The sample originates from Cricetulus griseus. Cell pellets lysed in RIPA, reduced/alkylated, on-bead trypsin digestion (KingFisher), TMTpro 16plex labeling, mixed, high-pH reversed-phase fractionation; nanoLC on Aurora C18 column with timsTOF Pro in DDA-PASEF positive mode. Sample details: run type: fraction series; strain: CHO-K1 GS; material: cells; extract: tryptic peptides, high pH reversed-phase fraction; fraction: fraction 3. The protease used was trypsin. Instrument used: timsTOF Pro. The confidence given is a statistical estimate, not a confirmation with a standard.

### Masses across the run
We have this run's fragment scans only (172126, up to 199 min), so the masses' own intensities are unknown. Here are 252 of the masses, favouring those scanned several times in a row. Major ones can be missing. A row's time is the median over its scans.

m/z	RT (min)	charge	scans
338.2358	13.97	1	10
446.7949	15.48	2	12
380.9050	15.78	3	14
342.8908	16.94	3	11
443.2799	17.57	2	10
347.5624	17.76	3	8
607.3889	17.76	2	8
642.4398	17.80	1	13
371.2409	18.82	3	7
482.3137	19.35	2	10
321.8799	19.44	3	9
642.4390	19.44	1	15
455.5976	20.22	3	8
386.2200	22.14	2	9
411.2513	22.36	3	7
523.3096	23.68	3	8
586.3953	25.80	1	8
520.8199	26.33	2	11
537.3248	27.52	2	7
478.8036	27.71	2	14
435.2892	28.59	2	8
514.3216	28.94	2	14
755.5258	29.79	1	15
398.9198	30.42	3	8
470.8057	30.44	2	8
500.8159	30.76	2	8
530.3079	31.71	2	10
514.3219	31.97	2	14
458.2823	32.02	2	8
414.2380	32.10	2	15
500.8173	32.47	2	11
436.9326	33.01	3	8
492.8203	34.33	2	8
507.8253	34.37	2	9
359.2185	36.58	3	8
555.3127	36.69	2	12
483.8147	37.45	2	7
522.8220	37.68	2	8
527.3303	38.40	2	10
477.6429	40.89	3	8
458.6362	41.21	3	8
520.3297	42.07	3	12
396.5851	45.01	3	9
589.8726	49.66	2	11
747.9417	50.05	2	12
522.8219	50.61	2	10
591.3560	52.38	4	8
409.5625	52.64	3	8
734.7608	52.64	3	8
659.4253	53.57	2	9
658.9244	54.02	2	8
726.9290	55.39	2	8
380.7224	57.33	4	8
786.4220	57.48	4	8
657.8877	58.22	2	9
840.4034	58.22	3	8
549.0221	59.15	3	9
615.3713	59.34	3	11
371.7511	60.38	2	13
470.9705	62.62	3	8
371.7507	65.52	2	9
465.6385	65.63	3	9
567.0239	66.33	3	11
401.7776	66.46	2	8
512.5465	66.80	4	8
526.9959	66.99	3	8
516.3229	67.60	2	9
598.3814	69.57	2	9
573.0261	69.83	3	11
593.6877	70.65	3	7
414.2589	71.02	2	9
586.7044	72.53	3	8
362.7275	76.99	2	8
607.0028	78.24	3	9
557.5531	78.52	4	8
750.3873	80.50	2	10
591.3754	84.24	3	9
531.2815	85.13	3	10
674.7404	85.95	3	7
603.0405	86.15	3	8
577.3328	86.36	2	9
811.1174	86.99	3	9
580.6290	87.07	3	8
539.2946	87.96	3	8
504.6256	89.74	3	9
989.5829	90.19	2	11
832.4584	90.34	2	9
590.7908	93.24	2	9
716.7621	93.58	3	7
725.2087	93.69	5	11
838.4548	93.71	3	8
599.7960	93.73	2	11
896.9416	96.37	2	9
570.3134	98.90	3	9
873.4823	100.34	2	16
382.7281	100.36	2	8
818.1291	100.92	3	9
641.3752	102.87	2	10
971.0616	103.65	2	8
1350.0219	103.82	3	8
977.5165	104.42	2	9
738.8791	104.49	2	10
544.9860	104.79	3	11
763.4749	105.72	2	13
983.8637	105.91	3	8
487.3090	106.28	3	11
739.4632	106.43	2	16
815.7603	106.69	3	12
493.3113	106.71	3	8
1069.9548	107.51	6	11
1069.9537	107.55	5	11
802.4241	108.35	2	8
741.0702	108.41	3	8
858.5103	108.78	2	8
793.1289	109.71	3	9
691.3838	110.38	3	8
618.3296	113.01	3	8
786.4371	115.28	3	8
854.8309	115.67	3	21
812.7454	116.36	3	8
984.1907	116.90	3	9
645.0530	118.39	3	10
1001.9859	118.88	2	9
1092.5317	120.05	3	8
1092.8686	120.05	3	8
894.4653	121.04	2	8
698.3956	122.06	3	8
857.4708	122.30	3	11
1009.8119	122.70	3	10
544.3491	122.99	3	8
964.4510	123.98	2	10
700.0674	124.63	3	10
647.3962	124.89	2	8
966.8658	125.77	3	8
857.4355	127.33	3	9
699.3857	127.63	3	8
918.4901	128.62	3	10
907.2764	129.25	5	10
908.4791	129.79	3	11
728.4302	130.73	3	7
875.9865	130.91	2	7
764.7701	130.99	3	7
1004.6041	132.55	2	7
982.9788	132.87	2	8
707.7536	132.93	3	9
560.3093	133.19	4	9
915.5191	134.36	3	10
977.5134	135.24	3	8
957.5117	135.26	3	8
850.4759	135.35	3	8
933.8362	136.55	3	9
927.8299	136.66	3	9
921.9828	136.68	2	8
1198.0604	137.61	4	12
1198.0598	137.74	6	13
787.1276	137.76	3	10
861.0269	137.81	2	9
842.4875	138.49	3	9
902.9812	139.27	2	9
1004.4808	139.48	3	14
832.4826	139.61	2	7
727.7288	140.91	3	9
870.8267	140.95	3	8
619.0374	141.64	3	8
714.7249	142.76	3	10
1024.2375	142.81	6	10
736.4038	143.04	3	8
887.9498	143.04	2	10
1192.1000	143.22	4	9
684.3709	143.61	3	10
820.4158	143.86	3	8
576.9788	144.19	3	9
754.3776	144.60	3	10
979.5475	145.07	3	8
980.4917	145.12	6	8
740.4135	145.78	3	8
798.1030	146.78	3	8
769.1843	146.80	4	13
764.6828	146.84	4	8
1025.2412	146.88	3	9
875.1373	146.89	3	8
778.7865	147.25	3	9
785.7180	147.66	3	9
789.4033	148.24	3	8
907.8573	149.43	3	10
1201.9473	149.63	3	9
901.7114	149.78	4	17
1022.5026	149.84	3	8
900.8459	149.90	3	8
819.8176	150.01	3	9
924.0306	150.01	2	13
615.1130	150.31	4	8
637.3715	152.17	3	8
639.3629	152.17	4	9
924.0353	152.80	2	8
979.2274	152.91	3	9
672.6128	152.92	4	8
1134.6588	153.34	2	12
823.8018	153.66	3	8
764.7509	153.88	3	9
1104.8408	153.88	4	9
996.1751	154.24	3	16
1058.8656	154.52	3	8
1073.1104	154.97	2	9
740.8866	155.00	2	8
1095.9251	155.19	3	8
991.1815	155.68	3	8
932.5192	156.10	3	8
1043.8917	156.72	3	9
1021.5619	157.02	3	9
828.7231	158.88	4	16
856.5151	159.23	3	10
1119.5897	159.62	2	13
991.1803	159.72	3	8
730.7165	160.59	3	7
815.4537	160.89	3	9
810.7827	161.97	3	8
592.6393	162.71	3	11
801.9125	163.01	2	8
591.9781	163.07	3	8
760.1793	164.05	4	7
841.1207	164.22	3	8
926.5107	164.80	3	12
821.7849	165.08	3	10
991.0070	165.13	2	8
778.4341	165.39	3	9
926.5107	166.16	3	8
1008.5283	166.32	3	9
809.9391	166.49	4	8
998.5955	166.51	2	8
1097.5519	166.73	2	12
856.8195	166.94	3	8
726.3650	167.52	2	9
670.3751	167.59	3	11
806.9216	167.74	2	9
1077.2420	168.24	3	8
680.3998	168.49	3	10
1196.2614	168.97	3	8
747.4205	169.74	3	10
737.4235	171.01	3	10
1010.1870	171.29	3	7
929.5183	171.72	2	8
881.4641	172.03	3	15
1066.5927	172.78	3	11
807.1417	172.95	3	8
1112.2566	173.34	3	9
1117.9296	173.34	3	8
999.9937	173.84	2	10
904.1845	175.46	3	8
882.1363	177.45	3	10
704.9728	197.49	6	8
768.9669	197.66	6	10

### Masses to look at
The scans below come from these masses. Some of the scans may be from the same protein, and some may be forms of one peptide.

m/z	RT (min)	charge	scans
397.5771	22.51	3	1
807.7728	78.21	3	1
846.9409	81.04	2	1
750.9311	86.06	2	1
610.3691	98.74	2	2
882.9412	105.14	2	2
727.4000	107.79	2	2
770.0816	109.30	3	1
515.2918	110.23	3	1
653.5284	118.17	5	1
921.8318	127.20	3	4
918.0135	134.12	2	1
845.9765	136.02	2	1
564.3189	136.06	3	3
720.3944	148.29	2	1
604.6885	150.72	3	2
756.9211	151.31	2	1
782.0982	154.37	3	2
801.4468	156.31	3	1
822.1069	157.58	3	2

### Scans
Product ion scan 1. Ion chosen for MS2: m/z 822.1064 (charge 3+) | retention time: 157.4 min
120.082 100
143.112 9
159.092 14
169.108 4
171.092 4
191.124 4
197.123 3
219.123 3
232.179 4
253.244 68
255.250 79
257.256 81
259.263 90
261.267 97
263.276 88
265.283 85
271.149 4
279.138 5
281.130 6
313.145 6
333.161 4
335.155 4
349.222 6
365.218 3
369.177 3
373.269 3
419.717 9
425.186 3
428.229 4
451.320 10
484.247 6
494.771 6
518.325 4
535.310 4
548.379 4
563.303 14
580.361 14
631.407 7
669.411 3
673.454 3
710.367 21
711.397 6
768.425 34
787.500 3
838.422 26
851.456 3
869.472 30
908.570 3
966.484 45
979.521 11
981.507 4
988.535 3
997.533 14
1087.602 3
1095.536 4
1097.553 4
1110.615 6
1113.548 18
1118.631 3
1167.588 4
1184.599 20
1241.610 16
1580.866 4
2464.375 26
Candidate: (tmtpro)-EEFQQFAGILQTGMEK(tmtpro)
Assignment confidence: 99%
Ion assignments: 120.08: F immonium | 451.32: y1 | 535.31: a2 | 563.30: b2 | 580.36: y2 | 710.37: b3 | 711.40: y3 | 768.43: y4 | 838.42: b4 | 851.46: y5-H2O | 869.47: y5 | 966.48: b5 | 979.52: y6-H2O | 997.53: y6 | 1095.54: b6-H2O | 1110.62: y7 | 1113.55: b6 | 1184.60: b7 | 1241.61: b8

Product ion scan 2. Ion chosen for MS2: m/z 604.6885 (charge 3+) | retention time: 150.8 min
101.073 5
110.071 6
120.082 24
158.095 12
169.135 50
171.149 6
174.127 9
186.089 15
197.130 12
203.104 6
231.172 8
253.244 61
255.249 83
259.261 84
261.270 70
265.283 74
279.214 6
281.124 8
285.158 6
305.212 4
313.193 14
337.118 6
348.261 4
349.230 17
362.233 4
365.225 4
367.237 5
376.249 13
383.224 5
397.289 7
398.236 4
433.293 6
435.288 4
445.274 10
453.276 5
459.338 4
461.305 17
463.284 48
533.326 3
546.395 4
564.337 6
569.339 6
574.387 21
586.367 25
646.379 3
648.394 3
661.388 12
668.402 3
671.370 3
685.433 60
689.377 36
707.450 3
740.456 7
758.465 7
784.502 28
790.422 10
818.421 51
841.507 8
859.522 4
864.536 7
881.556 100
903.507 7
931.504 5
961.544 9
Candidate: (tmtpro)-ASPEELPVVGQLLR
Assignment confidence: 99%
Ion assignments: 305.21: tag ion | 376.25: b1 | 398.24: internal VGQL | 435.29: a2 | 445.27: b2-H2O | 463.28: b2 | 569.34: y5-NH3 | 586.37: y5 | 668.40: y6-NH3 | 671.37: b4-H2O | 685.43: y6 | 689.38: b4 | 784.50: y7 | 790.42: a5 | 818.42: b5 | 864.54: y8-NH3 | 881.56: y8 | 903.51: a6 | 931.50: b6

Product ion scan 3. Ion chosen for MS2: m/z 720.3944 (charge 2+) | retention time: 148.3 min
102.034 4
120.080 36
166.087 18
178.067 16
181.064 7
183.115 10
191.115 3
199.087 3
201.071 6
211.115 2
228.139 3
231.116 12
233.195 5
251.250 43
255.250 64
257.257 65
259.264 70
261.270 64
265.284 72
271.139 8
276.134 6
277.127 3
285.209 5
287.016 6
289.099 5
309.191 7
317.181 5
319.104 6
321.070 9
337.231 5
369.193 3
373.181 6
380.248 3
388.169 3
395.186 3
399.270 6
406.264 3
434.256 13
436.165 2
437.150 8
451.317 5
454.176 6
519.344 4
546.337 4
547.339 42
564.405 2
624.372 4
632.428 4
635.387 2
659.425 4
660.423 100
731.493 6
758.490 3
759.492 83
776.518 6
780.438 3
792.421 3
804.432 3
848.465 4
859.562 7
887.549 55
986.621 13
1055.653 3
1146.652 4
Candidate: (tmtpro)-ELLVQVC(cam)QF
Assignment confidence: 99%
Ion assignments: 120.08: F immonium | 166.09: y1 | 276.13: y2-H2O | 406.26: a1 | 434.26: b1 | 436.17: y3-H2O | 437.15: y3-NH3 | 454.18: y3 | 519.34: a2 | 547.34: b2 | 632.43: a3 | 660.42: b3 | 731.49: a4 | 759.49: b4 | 887.55: b5 | 986.62: b6 | 1146.65: b7

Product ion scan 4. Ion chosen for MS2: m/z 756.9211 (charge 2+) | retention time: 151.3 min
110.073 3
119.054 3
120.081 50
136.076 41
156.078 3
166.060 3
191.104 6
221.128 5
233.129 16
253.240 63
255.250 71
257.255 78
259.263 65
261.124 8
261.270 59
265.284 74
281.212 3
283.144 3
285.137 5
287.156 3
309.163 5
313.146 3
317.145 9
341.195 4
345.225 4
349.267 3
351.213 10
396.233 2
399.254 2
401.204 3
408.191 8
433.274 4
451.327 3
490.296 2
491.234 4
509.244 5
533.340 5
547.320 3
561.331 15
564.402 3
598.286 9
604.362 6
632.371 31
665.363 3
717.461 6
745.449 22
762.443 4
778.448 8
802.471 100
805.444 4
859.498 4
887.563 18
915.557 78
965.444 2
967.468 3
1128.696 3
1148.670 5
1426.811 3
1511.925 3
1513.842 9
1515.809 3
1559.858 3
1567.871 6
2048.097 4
Candidate: (tmtpro)-QGAALGIPYFTA
Assignment confidence: 99%
Ion assignments: 120.08: F immonium | 136.08: Y immonium | 191.10: y2 | 408.19: internal PYF | 433.27: b1 | 490.30: b2 | 533.34: a3 | 561.33: b3 | 598.29: y5 | 632.37: b4 | 717.46: a5 | 745.45: b5 | 802.47: b6 | 887.56: a7 | 915.56: b7

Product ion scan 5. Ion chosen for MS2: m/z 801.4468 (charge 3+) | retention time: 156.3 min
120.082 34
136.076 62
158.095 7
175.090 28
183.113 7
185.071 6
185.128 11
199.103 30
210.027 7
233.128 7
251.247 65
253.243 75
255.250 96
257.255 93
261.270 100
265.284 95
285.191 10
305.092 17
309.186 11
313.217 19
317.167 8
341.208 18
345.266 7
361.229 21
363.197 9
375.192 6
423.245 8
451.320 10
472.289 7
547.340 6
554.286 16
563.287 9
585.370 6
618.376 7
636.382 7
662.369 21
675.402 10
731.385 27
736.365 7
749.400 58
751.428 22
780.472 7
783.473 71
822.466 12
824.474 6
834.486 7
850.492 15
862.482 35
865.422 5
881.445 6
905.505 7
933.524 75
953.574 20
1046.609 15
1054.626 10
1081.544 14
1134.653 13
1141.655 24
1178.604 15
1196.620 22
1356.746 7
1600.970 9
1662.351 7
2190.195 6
Candidate: (tmtpro)-ELDSLALSQSTGLPTLSLPR
Assignment confidence: 90%
Ion assignments: 158.10: y1-NH3 | 472.29: y4 | 547.34: b2 | 585.37: y5 | 662.37: b3 | 731.39: b4-H2O | 749.40: b4 | 783.47: y7 | 834.49: a5 | 862.48: b5 | 933.52: b6 | 953.57: y9 | 1046.61: b7 | 1054.63: y10 | 1141.66: y11 | 1356.75: y13
Likely co-fragmented peptide: (tmtpro)-IAEGFSDTALIMVDNAK(tmtpro), 3+, precursor 801.77. Ions: 451.32: y1 | 618.38: b3 | 675.40: b4 | 751.43: y4 | 822.47: b5 | 850.49: y5

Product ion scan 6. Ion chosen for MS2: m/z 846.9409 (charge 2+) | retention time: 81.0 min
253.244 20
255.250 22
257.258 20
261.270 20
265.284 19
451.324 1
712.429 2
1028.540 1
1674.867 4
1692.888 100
Candidate: no confident match

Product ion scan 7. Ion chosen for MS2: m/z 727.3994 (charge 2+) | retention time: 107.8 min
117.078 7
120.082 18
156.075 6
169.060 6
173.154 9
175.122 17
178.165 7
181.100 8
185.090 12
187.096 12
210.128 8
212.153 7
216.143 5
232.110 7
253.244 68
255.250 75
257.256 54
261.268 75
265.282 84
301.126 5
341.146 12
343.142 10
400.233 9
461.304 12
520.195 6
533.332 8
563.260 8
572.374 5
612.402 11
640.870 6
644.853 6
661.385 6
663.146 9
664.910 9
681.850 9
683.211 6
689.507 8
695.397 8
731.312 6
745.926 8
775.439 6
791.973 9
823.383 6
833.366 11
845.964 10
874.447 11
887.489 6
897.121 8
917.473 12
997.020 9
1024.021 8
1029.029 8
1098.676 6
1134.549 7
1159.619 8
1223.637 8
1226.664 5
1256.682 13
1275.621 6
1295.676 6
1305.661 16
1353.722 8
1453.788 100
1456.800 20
Candidate: unidentified

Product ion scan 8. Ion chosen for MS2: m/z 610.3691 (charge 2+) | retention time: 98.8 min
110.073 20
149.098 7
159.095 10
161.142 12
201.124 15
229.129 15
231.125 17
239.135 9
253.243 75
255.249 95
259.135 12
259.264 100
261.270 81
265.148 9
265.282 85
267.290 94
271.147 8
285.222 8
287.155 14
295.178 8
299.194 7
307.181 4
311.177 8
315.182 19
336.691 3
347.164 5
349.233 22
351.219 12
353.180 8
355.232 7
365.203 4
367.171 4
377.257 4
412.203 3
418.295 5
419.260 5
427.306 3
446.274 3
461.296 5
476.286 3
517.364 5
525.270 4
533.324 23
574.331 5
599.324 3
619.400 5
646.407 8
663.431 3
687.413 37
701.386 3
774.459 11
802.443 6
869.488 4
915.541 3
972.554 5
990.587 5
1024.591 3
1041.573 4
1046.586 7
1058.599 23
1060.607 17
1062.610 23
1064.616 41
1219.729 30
Candidate: (tmtpro)-LDIQLASR
Assignment confidence: 90%
Ion assignments: 315.18: y3-H2O | 418.30: b1 | 446.27: y4 | 533.32: b2 | 574.33: y5 | 646.41: b3 | 687.41: y6 | 774.46: b4 | 802.44: y7 | 1219.73: p

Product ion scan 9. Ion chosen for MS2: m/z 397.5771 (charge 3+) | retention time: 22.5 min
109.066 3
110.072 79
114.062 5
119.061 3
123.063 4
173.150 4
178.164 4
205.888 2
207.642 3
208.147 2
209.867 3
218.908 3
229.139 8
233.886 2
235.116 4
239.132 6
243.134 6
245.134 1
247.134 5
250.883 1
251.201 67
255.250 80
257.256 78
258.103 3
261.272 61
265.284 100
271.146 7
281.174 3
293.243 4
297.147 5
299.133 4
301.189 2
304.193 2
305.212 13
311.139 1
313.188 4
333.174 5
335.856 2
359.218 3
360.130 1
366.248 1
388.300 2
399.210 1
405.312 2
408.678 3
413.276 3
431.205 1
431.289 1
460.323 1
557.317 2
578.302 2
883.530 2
Candidate: unassigned

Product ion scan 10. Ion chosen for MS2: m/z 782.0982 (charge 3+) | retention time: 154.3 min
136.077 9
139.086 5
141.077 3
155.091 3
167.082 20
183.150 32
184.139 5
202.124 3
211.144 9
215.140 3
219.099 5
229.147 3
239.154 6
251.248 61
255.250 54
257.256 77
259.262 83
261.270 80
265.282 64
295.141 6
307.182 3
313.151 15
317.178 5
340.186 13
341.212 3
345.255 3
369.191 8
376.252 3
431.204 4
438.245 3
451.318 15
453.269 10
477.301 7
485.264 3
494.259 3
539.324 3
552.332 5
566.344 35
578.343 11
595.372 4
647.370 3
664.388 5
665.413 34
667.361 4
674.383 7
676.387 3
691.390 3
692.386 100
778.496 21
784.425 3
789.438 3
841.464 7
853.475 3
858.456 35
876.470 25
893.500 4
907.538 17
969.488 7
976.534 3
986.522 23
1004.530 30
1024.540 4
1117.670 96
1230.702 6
Candidate: no peptide assigned

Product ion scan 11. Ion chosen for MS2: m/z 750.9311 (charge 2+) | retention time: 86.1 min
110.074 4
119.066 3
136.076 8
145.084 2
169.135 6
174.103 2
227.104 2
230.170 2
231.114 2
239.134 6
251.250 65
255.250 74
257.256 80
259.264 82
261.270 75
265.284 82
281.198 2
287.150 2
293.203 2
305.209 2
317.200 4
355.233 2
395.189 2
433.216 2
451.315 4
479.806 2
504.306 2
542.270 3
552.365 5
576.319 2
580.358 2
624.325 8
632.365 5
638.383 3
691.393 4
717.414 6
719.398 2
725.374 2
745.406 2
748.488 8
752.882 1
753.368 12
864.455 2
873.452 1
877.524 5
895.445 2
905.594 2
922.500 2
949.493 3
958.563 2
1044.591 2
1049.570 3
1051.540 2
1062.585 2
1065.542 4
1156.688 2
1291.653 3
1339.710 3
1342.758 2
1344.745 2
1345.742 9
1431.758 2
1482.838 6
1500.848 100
Candidate: (tmtpro)-FGDEPVTK(tmtpro)
Assignment confidence: 90%
Ion assignments: 451.32: y1 | 552.37: y2 | 624.33: b3 | 725.37: a4 | 748.49: y4 | 753.37: b4 | 877.52: y5 | 949.49: b6 | 1049.57: y7 | 1500.85: p

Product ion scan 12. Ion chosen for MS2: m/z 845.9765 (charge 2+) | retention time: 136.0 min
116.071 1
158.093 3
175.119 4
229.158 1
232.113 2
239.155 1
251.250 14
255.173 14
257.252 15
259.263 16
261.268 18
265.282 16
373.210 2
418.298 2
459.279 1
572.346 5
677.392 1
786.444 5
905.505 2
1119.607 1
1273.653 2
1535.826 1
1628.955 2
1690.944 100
Candidate: (tmtpro)-IC(cam)VLDVDLQGVR
Assignment confidence: 90%
Ion assignments: 158.09: y1-NH3 | 175.12: y1 | 418.30: b1 | 572.35: y5 | 677.39: b3 | 786.44: y7 | 905.51: b5 | 1119.61: b7 | 1273.65: y11 | 1690.94: p

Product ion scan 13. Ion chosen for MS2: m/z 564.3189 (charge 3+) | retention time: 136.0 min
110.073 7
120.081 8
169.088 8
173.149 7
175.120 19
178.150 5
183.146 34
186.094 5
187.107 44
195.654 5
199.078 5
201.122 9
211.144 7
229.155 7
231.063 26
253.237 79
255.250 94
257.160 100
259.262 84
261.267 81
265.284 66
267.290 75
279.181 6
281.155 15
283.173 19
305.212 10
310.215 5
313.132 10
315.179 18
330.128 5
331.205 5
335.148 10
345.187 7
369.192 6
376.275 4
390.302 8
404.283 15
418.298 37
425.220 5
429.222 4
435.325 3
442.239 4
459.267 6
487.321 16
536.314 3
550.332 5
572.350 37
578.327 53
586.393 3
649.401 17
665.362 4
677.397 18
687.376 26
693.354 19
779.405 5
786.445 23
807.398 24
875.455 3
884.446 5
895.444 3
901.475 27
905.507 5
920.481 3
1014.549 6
Same neutral mass as scan 12, at another charge and at about the same time. Shared peaks include scan 12's b1, b3, b5, y1, y5 and y7.
Candidate: (tmtpro)-IC(cam)VLDVDLQGVR
Assignment confidence: 99%
Ion assignments: 175.12: y1 | 257.16: y2-NH3 | 305.21: tag ion | 330.13: internal DVD | 331.21: y3 | 390.30: a1 | 418.30: b1 | 425.22: y11³⁺ | 442.24: y4-NH3 | 459.27: y4 | 550.33: a2 | 572.35: y5 | 578.33: b2 | 649.40: a3 | 677.40: b3 | 687.38: y6 | 786.45: y7 | 884.45: y8-NH3 | 901.48: y8 | 905.51: b5 | 1014.55: y9

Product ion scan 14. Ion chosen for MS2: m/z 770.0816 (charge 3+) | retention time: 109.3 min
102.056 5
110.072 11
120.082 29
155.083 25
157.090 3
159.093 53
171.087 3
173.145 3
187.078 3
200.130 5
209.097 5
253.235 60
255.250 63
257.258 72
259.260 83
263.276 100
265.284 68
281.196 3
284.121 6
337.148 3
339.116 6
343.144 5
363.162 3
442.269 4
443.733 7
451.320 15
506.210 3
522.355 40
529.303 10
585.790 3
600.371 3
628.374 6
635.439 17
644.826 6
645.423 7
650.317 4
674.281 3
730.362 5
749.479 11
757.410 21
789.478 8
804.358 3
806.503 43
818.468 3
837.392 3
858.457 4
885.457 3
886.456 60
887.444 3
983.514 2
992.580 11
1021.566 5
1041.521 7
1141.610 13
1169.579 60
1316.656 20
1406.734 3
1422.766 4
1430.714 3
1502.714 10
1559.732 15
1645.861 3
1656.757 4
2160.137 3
Candidate: (tmtpro)-HSVEEPGEFWGNIAK(tmtpro)
Assignment confidence: 99%
Ion assignments: 102.06: E immonium | 110.07: H immonium | 120.08: F immonium | 159.09: W immonium | 284.12: internal EPG | 442.27: b1 | 443.73: b5²⁺ | 451.32: y1 | 522.36: y2 | 529.30: b2 | 600.37: a3 | 628.37: b3 | 635.44: y3 | 749.48: y4 | 757.41: b4 | 789.48: y5-NH3 | 806.50: y5 | 837.39: b12²⁺ | 858.46: a5 | 886.46: b5 | 983.51: b6 | 992.58: y6 | 1169.58: b8 | 1316.66: b9 | 1422.77: y10 | 1502.71: b10 | 1559.73: b11 | 1656.76: b12-NH3

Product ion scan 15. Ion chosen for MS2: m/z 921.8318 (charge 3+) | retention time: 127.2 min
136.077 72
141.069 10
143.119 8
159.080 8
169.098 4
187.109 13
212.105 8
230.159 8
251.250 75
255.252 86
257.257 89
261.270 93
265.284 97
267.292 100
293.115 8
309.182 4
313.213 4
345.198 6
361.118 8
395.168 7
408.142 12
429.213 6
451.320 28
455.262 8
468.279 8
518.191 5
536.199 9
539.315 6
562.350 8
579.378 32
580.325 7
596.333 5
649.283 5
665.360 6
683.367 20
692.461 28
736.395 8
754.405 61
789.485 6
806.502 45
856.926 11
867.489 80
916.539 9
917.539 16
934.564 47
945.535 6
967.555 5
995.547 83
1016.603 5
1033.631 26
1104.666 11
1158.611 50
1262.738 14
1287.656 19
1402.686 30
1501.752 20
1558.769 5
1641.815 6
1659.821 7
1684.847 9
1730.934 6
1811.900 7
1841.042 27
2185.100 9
Candidate: (tmtpro)-YAGSALQYEDVGTAVQNLQK(tmtpro)
Assignment confidence: 99%
Ion assignments: 136.08: Y immonium | 293.12: internal YE | 408.14: internal YED | 451.32: y1 | 455.26: internal VQNL | 468.28: b1 | 536.20: internal QYED | 539.32: b2 | 562.35: y2-NH3 | 579.38: y2 | 596.33: b3 | 665.36: b4-H2O | 683.37: b4 | 692.46: y3 | 736.40: b5-H2O | 754.41: b5 | 789.49: y4-NH3 | 806.50: y4 | 867.49: b6 | 917.54: y5-NH3 | 934.56: y5 | 967.56: a7 | 995.55: b7 | 1016.60: y6-NH3 | 1033.63: y6 | 1104.67: y7 | 1158.61: b8 | 1262.74: y9 | 1287.66: b9 | 1402.69: b10 | 1501.75: b11 | 1558.77: b12 | 1641.82: b13-H2O | 1659.82: b13 | 1811.90: b15-H2O | 2185.10: b18

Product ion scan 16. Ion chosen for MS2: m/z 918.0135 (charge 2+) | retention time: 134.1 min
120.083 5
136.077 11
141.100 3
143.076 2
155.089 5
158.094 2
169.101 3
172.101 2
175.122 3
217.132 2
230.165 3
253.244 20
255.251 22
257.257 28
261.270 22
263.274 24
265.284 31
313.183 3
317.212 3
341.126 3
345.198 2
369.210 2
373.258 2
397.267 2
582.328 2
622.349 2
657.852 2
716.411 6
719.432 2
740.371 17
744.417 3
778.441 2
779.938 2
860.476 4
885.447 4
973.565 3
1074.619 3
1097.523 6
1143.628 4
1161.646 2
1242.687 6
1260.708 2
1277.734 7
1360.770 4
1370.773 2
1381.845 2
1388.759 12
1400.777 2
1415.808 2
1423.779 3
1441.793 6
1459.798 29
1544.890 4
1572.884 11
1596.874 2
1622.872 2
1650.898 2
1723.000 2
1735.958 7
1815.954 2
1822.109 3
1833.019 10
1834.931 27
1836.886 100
Candidate: no confident match

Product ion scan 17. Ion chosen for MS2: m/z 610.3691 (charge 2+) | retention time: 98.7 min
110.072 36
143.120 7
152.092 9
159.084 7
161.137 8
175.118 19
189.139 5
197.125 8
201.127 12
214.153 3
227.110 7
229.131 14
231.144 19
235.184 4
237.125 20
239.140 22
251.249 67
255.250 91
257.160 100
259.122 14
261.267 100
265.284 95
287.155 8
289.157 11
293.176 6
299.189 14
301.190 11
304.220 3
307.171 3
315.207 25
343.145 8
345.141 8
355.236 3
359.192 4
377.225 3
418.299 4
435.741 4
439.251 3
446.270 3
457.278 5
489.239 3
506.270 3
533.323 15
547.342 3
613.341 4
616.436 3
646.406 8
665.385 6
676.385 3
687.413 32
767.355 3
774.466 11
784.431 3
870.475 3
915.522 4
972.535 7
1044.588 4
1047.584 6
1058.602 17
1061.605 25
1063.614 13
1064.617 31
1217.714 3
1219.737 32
The same precursor as scan 8 and at about the same time. The peaks in common include scan 8's b1, b2, b3, b4, y4 and y6.
Candidate: (tmtpro)-LDIQLASR
Assignment confidence: 90%
Ion assignments: 175.12: y1 | 418.30: b1 | 446.27: y4 | 533.32: b2 | 646.41: b3 | 687.41: y6 | 774.47: b4 | 784.43: y7-H2O

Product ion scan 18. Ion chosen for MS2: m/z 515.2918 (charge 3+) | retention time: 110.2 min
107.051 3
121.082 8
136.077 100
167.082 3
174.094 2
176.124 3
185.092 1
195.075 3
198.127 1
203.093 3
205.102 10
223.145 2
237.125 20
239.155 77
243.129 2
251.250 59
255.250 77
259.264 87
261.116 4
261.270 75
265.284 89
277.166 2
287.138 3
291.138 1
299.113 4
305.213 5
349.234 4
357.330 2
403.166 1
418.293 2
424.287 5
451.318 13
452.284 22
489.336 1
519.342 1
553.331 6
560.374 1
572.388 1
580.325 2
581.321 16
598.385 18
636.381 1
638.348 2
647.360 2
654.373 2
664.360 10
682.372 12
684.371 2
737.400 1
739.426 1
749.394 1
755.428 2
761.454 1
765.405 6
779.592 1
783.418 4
Candidate: (tmtpro)-FETTYFK(tmtpro)
Assignment confidence: 99%
Ion assignments: 136.08: Y immonium | 305.21: tag ion | 424.29: a1 | 451.32: y1 | 452.28: b1 | 553.33: a2 | 581.32: b2 | 598.39: y2 | 654.37: a3 | 664.36: b3-H2O | 682.37: b3 | 755.43: a4 | 761.45: y3 | 765.41: b4-H2O | 783.42: b4

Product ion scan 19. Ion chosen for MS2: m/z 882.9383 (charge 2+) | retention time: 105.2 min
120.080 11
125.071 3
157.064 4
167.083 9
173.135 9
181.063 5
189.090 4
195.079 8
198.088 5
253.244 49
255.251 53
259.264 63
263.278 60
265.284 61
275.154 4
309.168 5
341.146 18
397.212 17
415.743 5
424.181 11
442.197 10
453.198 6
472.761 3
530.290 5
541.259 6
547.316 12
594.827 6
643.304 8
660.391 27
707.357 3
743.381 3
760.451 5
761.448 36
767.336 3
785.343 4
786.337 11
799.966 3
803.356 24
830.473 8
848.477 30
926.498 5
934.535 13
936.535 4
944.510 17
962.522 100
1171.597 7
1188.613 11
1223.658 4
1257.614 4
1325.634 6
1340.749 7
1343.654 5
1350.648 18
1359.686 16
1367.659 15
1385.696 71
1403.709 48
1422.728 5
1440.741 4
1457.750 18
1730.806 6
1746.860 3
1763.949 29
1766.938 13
Candidate: no reliable match

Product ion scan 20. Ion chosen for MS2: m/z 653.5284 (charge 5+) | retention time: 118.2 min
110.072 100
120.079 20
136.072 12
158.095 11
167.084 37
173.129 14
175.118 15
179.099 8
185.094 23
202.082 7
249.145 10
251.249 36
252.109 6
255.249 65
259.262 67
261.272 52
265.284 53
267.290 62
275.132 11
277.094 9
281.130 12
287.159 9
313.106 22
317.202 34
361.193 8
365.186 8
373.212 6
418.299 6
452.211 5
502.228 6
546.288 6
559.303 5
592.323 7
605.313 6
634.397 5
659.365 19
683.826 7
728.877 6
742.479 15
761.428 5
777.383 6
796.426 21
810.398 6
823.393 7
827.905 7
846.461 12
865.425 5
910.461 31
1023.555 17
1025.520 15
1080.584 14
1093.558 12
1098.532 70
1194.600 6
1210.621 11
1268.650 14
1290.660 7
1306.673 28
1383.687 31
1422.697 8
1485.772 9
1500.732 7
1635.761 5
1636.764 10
Candidate: (tmtpro)-IAQNDHDLGDTSTVADPSVINHLFSHR
Assignment confidence: 90%
Ion assignments: 110.07: H immonium | 120.08: F immonium | 158.10: y1-NH3 | 175.12: y1 | 418.30: b1 | 546.29: y4 | 659.37: y5 | 683.83: b10-NH3²⁺ | 777.38: b12-H2O²⁺ | 796.43: y6 | 827.91: b13-H2O²⁺ | 846.46: b5 | 910.46: y7 | 1023.56: y8 | 1098.53: b7 | 1194.60: b8-NH3 | 1268.65: b9 | 1383.69: b10

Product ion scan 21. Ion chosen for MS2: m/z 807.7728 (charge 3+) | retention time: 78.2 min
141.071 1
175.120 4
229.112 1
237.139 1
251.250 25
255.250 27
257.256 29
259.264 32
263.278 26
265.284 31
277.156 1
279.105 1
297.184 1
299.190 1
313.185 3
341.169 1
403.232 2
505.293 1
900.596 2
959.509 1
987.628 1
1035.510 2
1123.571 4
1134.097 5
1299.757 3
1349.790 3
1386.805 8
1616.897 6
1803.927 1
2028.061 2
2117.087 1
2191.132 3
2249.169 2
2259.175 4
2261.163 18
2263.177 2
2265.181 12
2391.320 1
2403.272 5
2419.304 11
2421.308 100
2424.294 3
Candidate: (tmtpro)-AELGMNDSPSQSPPVK(tmtpro)R
Assignment confidence: 90%
Ion assignments: 175.12: y1 | 505.29: b2 | 900.60: y5 | 987.63: y6 | 1035.51: b7 | 1299.76: y9 | 1386.81: y10 | 1803.93: y14 | 2028.06: y16-H2O | 2421.31: p

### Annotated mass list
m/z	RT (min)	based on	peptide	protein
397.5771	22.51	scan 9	unknown	-
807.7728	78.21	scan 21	(tmtpro)-AELGMNDSPSQSPPVK(tmtpro)R	Acss2
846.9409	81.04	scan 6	unknown	-
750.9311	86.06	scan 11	(tmtpro)-FGDEPVTK(tmtpro)	Acss2
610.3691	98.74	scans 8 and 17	(tmtpro)-LDIQLASR	Commd2
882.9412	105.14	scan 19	unknown	-
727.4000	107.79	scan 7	unknown	-
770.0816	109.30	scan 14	(tmtpro)-HSVEEPGEFWGNIAK(tmtpro)	Acss2
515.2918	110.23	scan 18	(tmtpro)-FETTYFK(tmtpro)	Acss2
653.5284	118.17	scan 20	(tmtpro)-IAQNDHDLGDTSTVADPSVINHLFSHR	Acss2
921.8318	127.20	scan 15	(tmtpro)-YAGSALQYEDVGTAVQNLQK(tmtpro)	Vta1
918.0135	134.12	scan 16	unknown	-
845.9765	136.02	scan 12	(tmtpro)-IC(cam)VLDVDLQGVR	Guk1
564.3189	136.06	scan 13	(tmtpro)-IC(cam)VLDVDLQGVR	Guk1
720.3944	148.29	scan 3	(tmtpro)-ELLVQVC(cam)QF	Acss2
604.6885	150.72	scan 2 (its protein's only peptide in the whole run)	(tmtpro)-ASPEELPVVGQLLR	Tex10 (rests on one peptide)
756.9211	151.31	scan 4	(tmtpro)-QGAALGIPYFTA	Cryz
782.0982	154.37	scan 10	unknown	-
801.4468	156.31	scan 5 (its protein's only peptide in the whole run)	(tmtpro)-ELDSLALSQSTGLPTLSLPR	Twinkle mtDNA helicase (G3IJ66) (rests on one peptide)
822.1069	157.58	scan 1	(tmtpro)-EEFQQFAGILQTGMEK(tmtpro)	Cryz

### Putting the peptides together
- Scans 1 and 4: 2 peptides of Quinone oxidoreductase (Cryz, A0A061INT9). These scans cover residues 125-136 and 277-292 of its 329 residues.
- Scans 3, 11, 14, 18, 20 and 21: 6 peptides of Propionate--CoA ligase (Acss2, A0A9J7G9H9). These scans cover residues 53-67, 140-148, 256-272, 444-451, 561-567 and 695-721 of its 726 residues.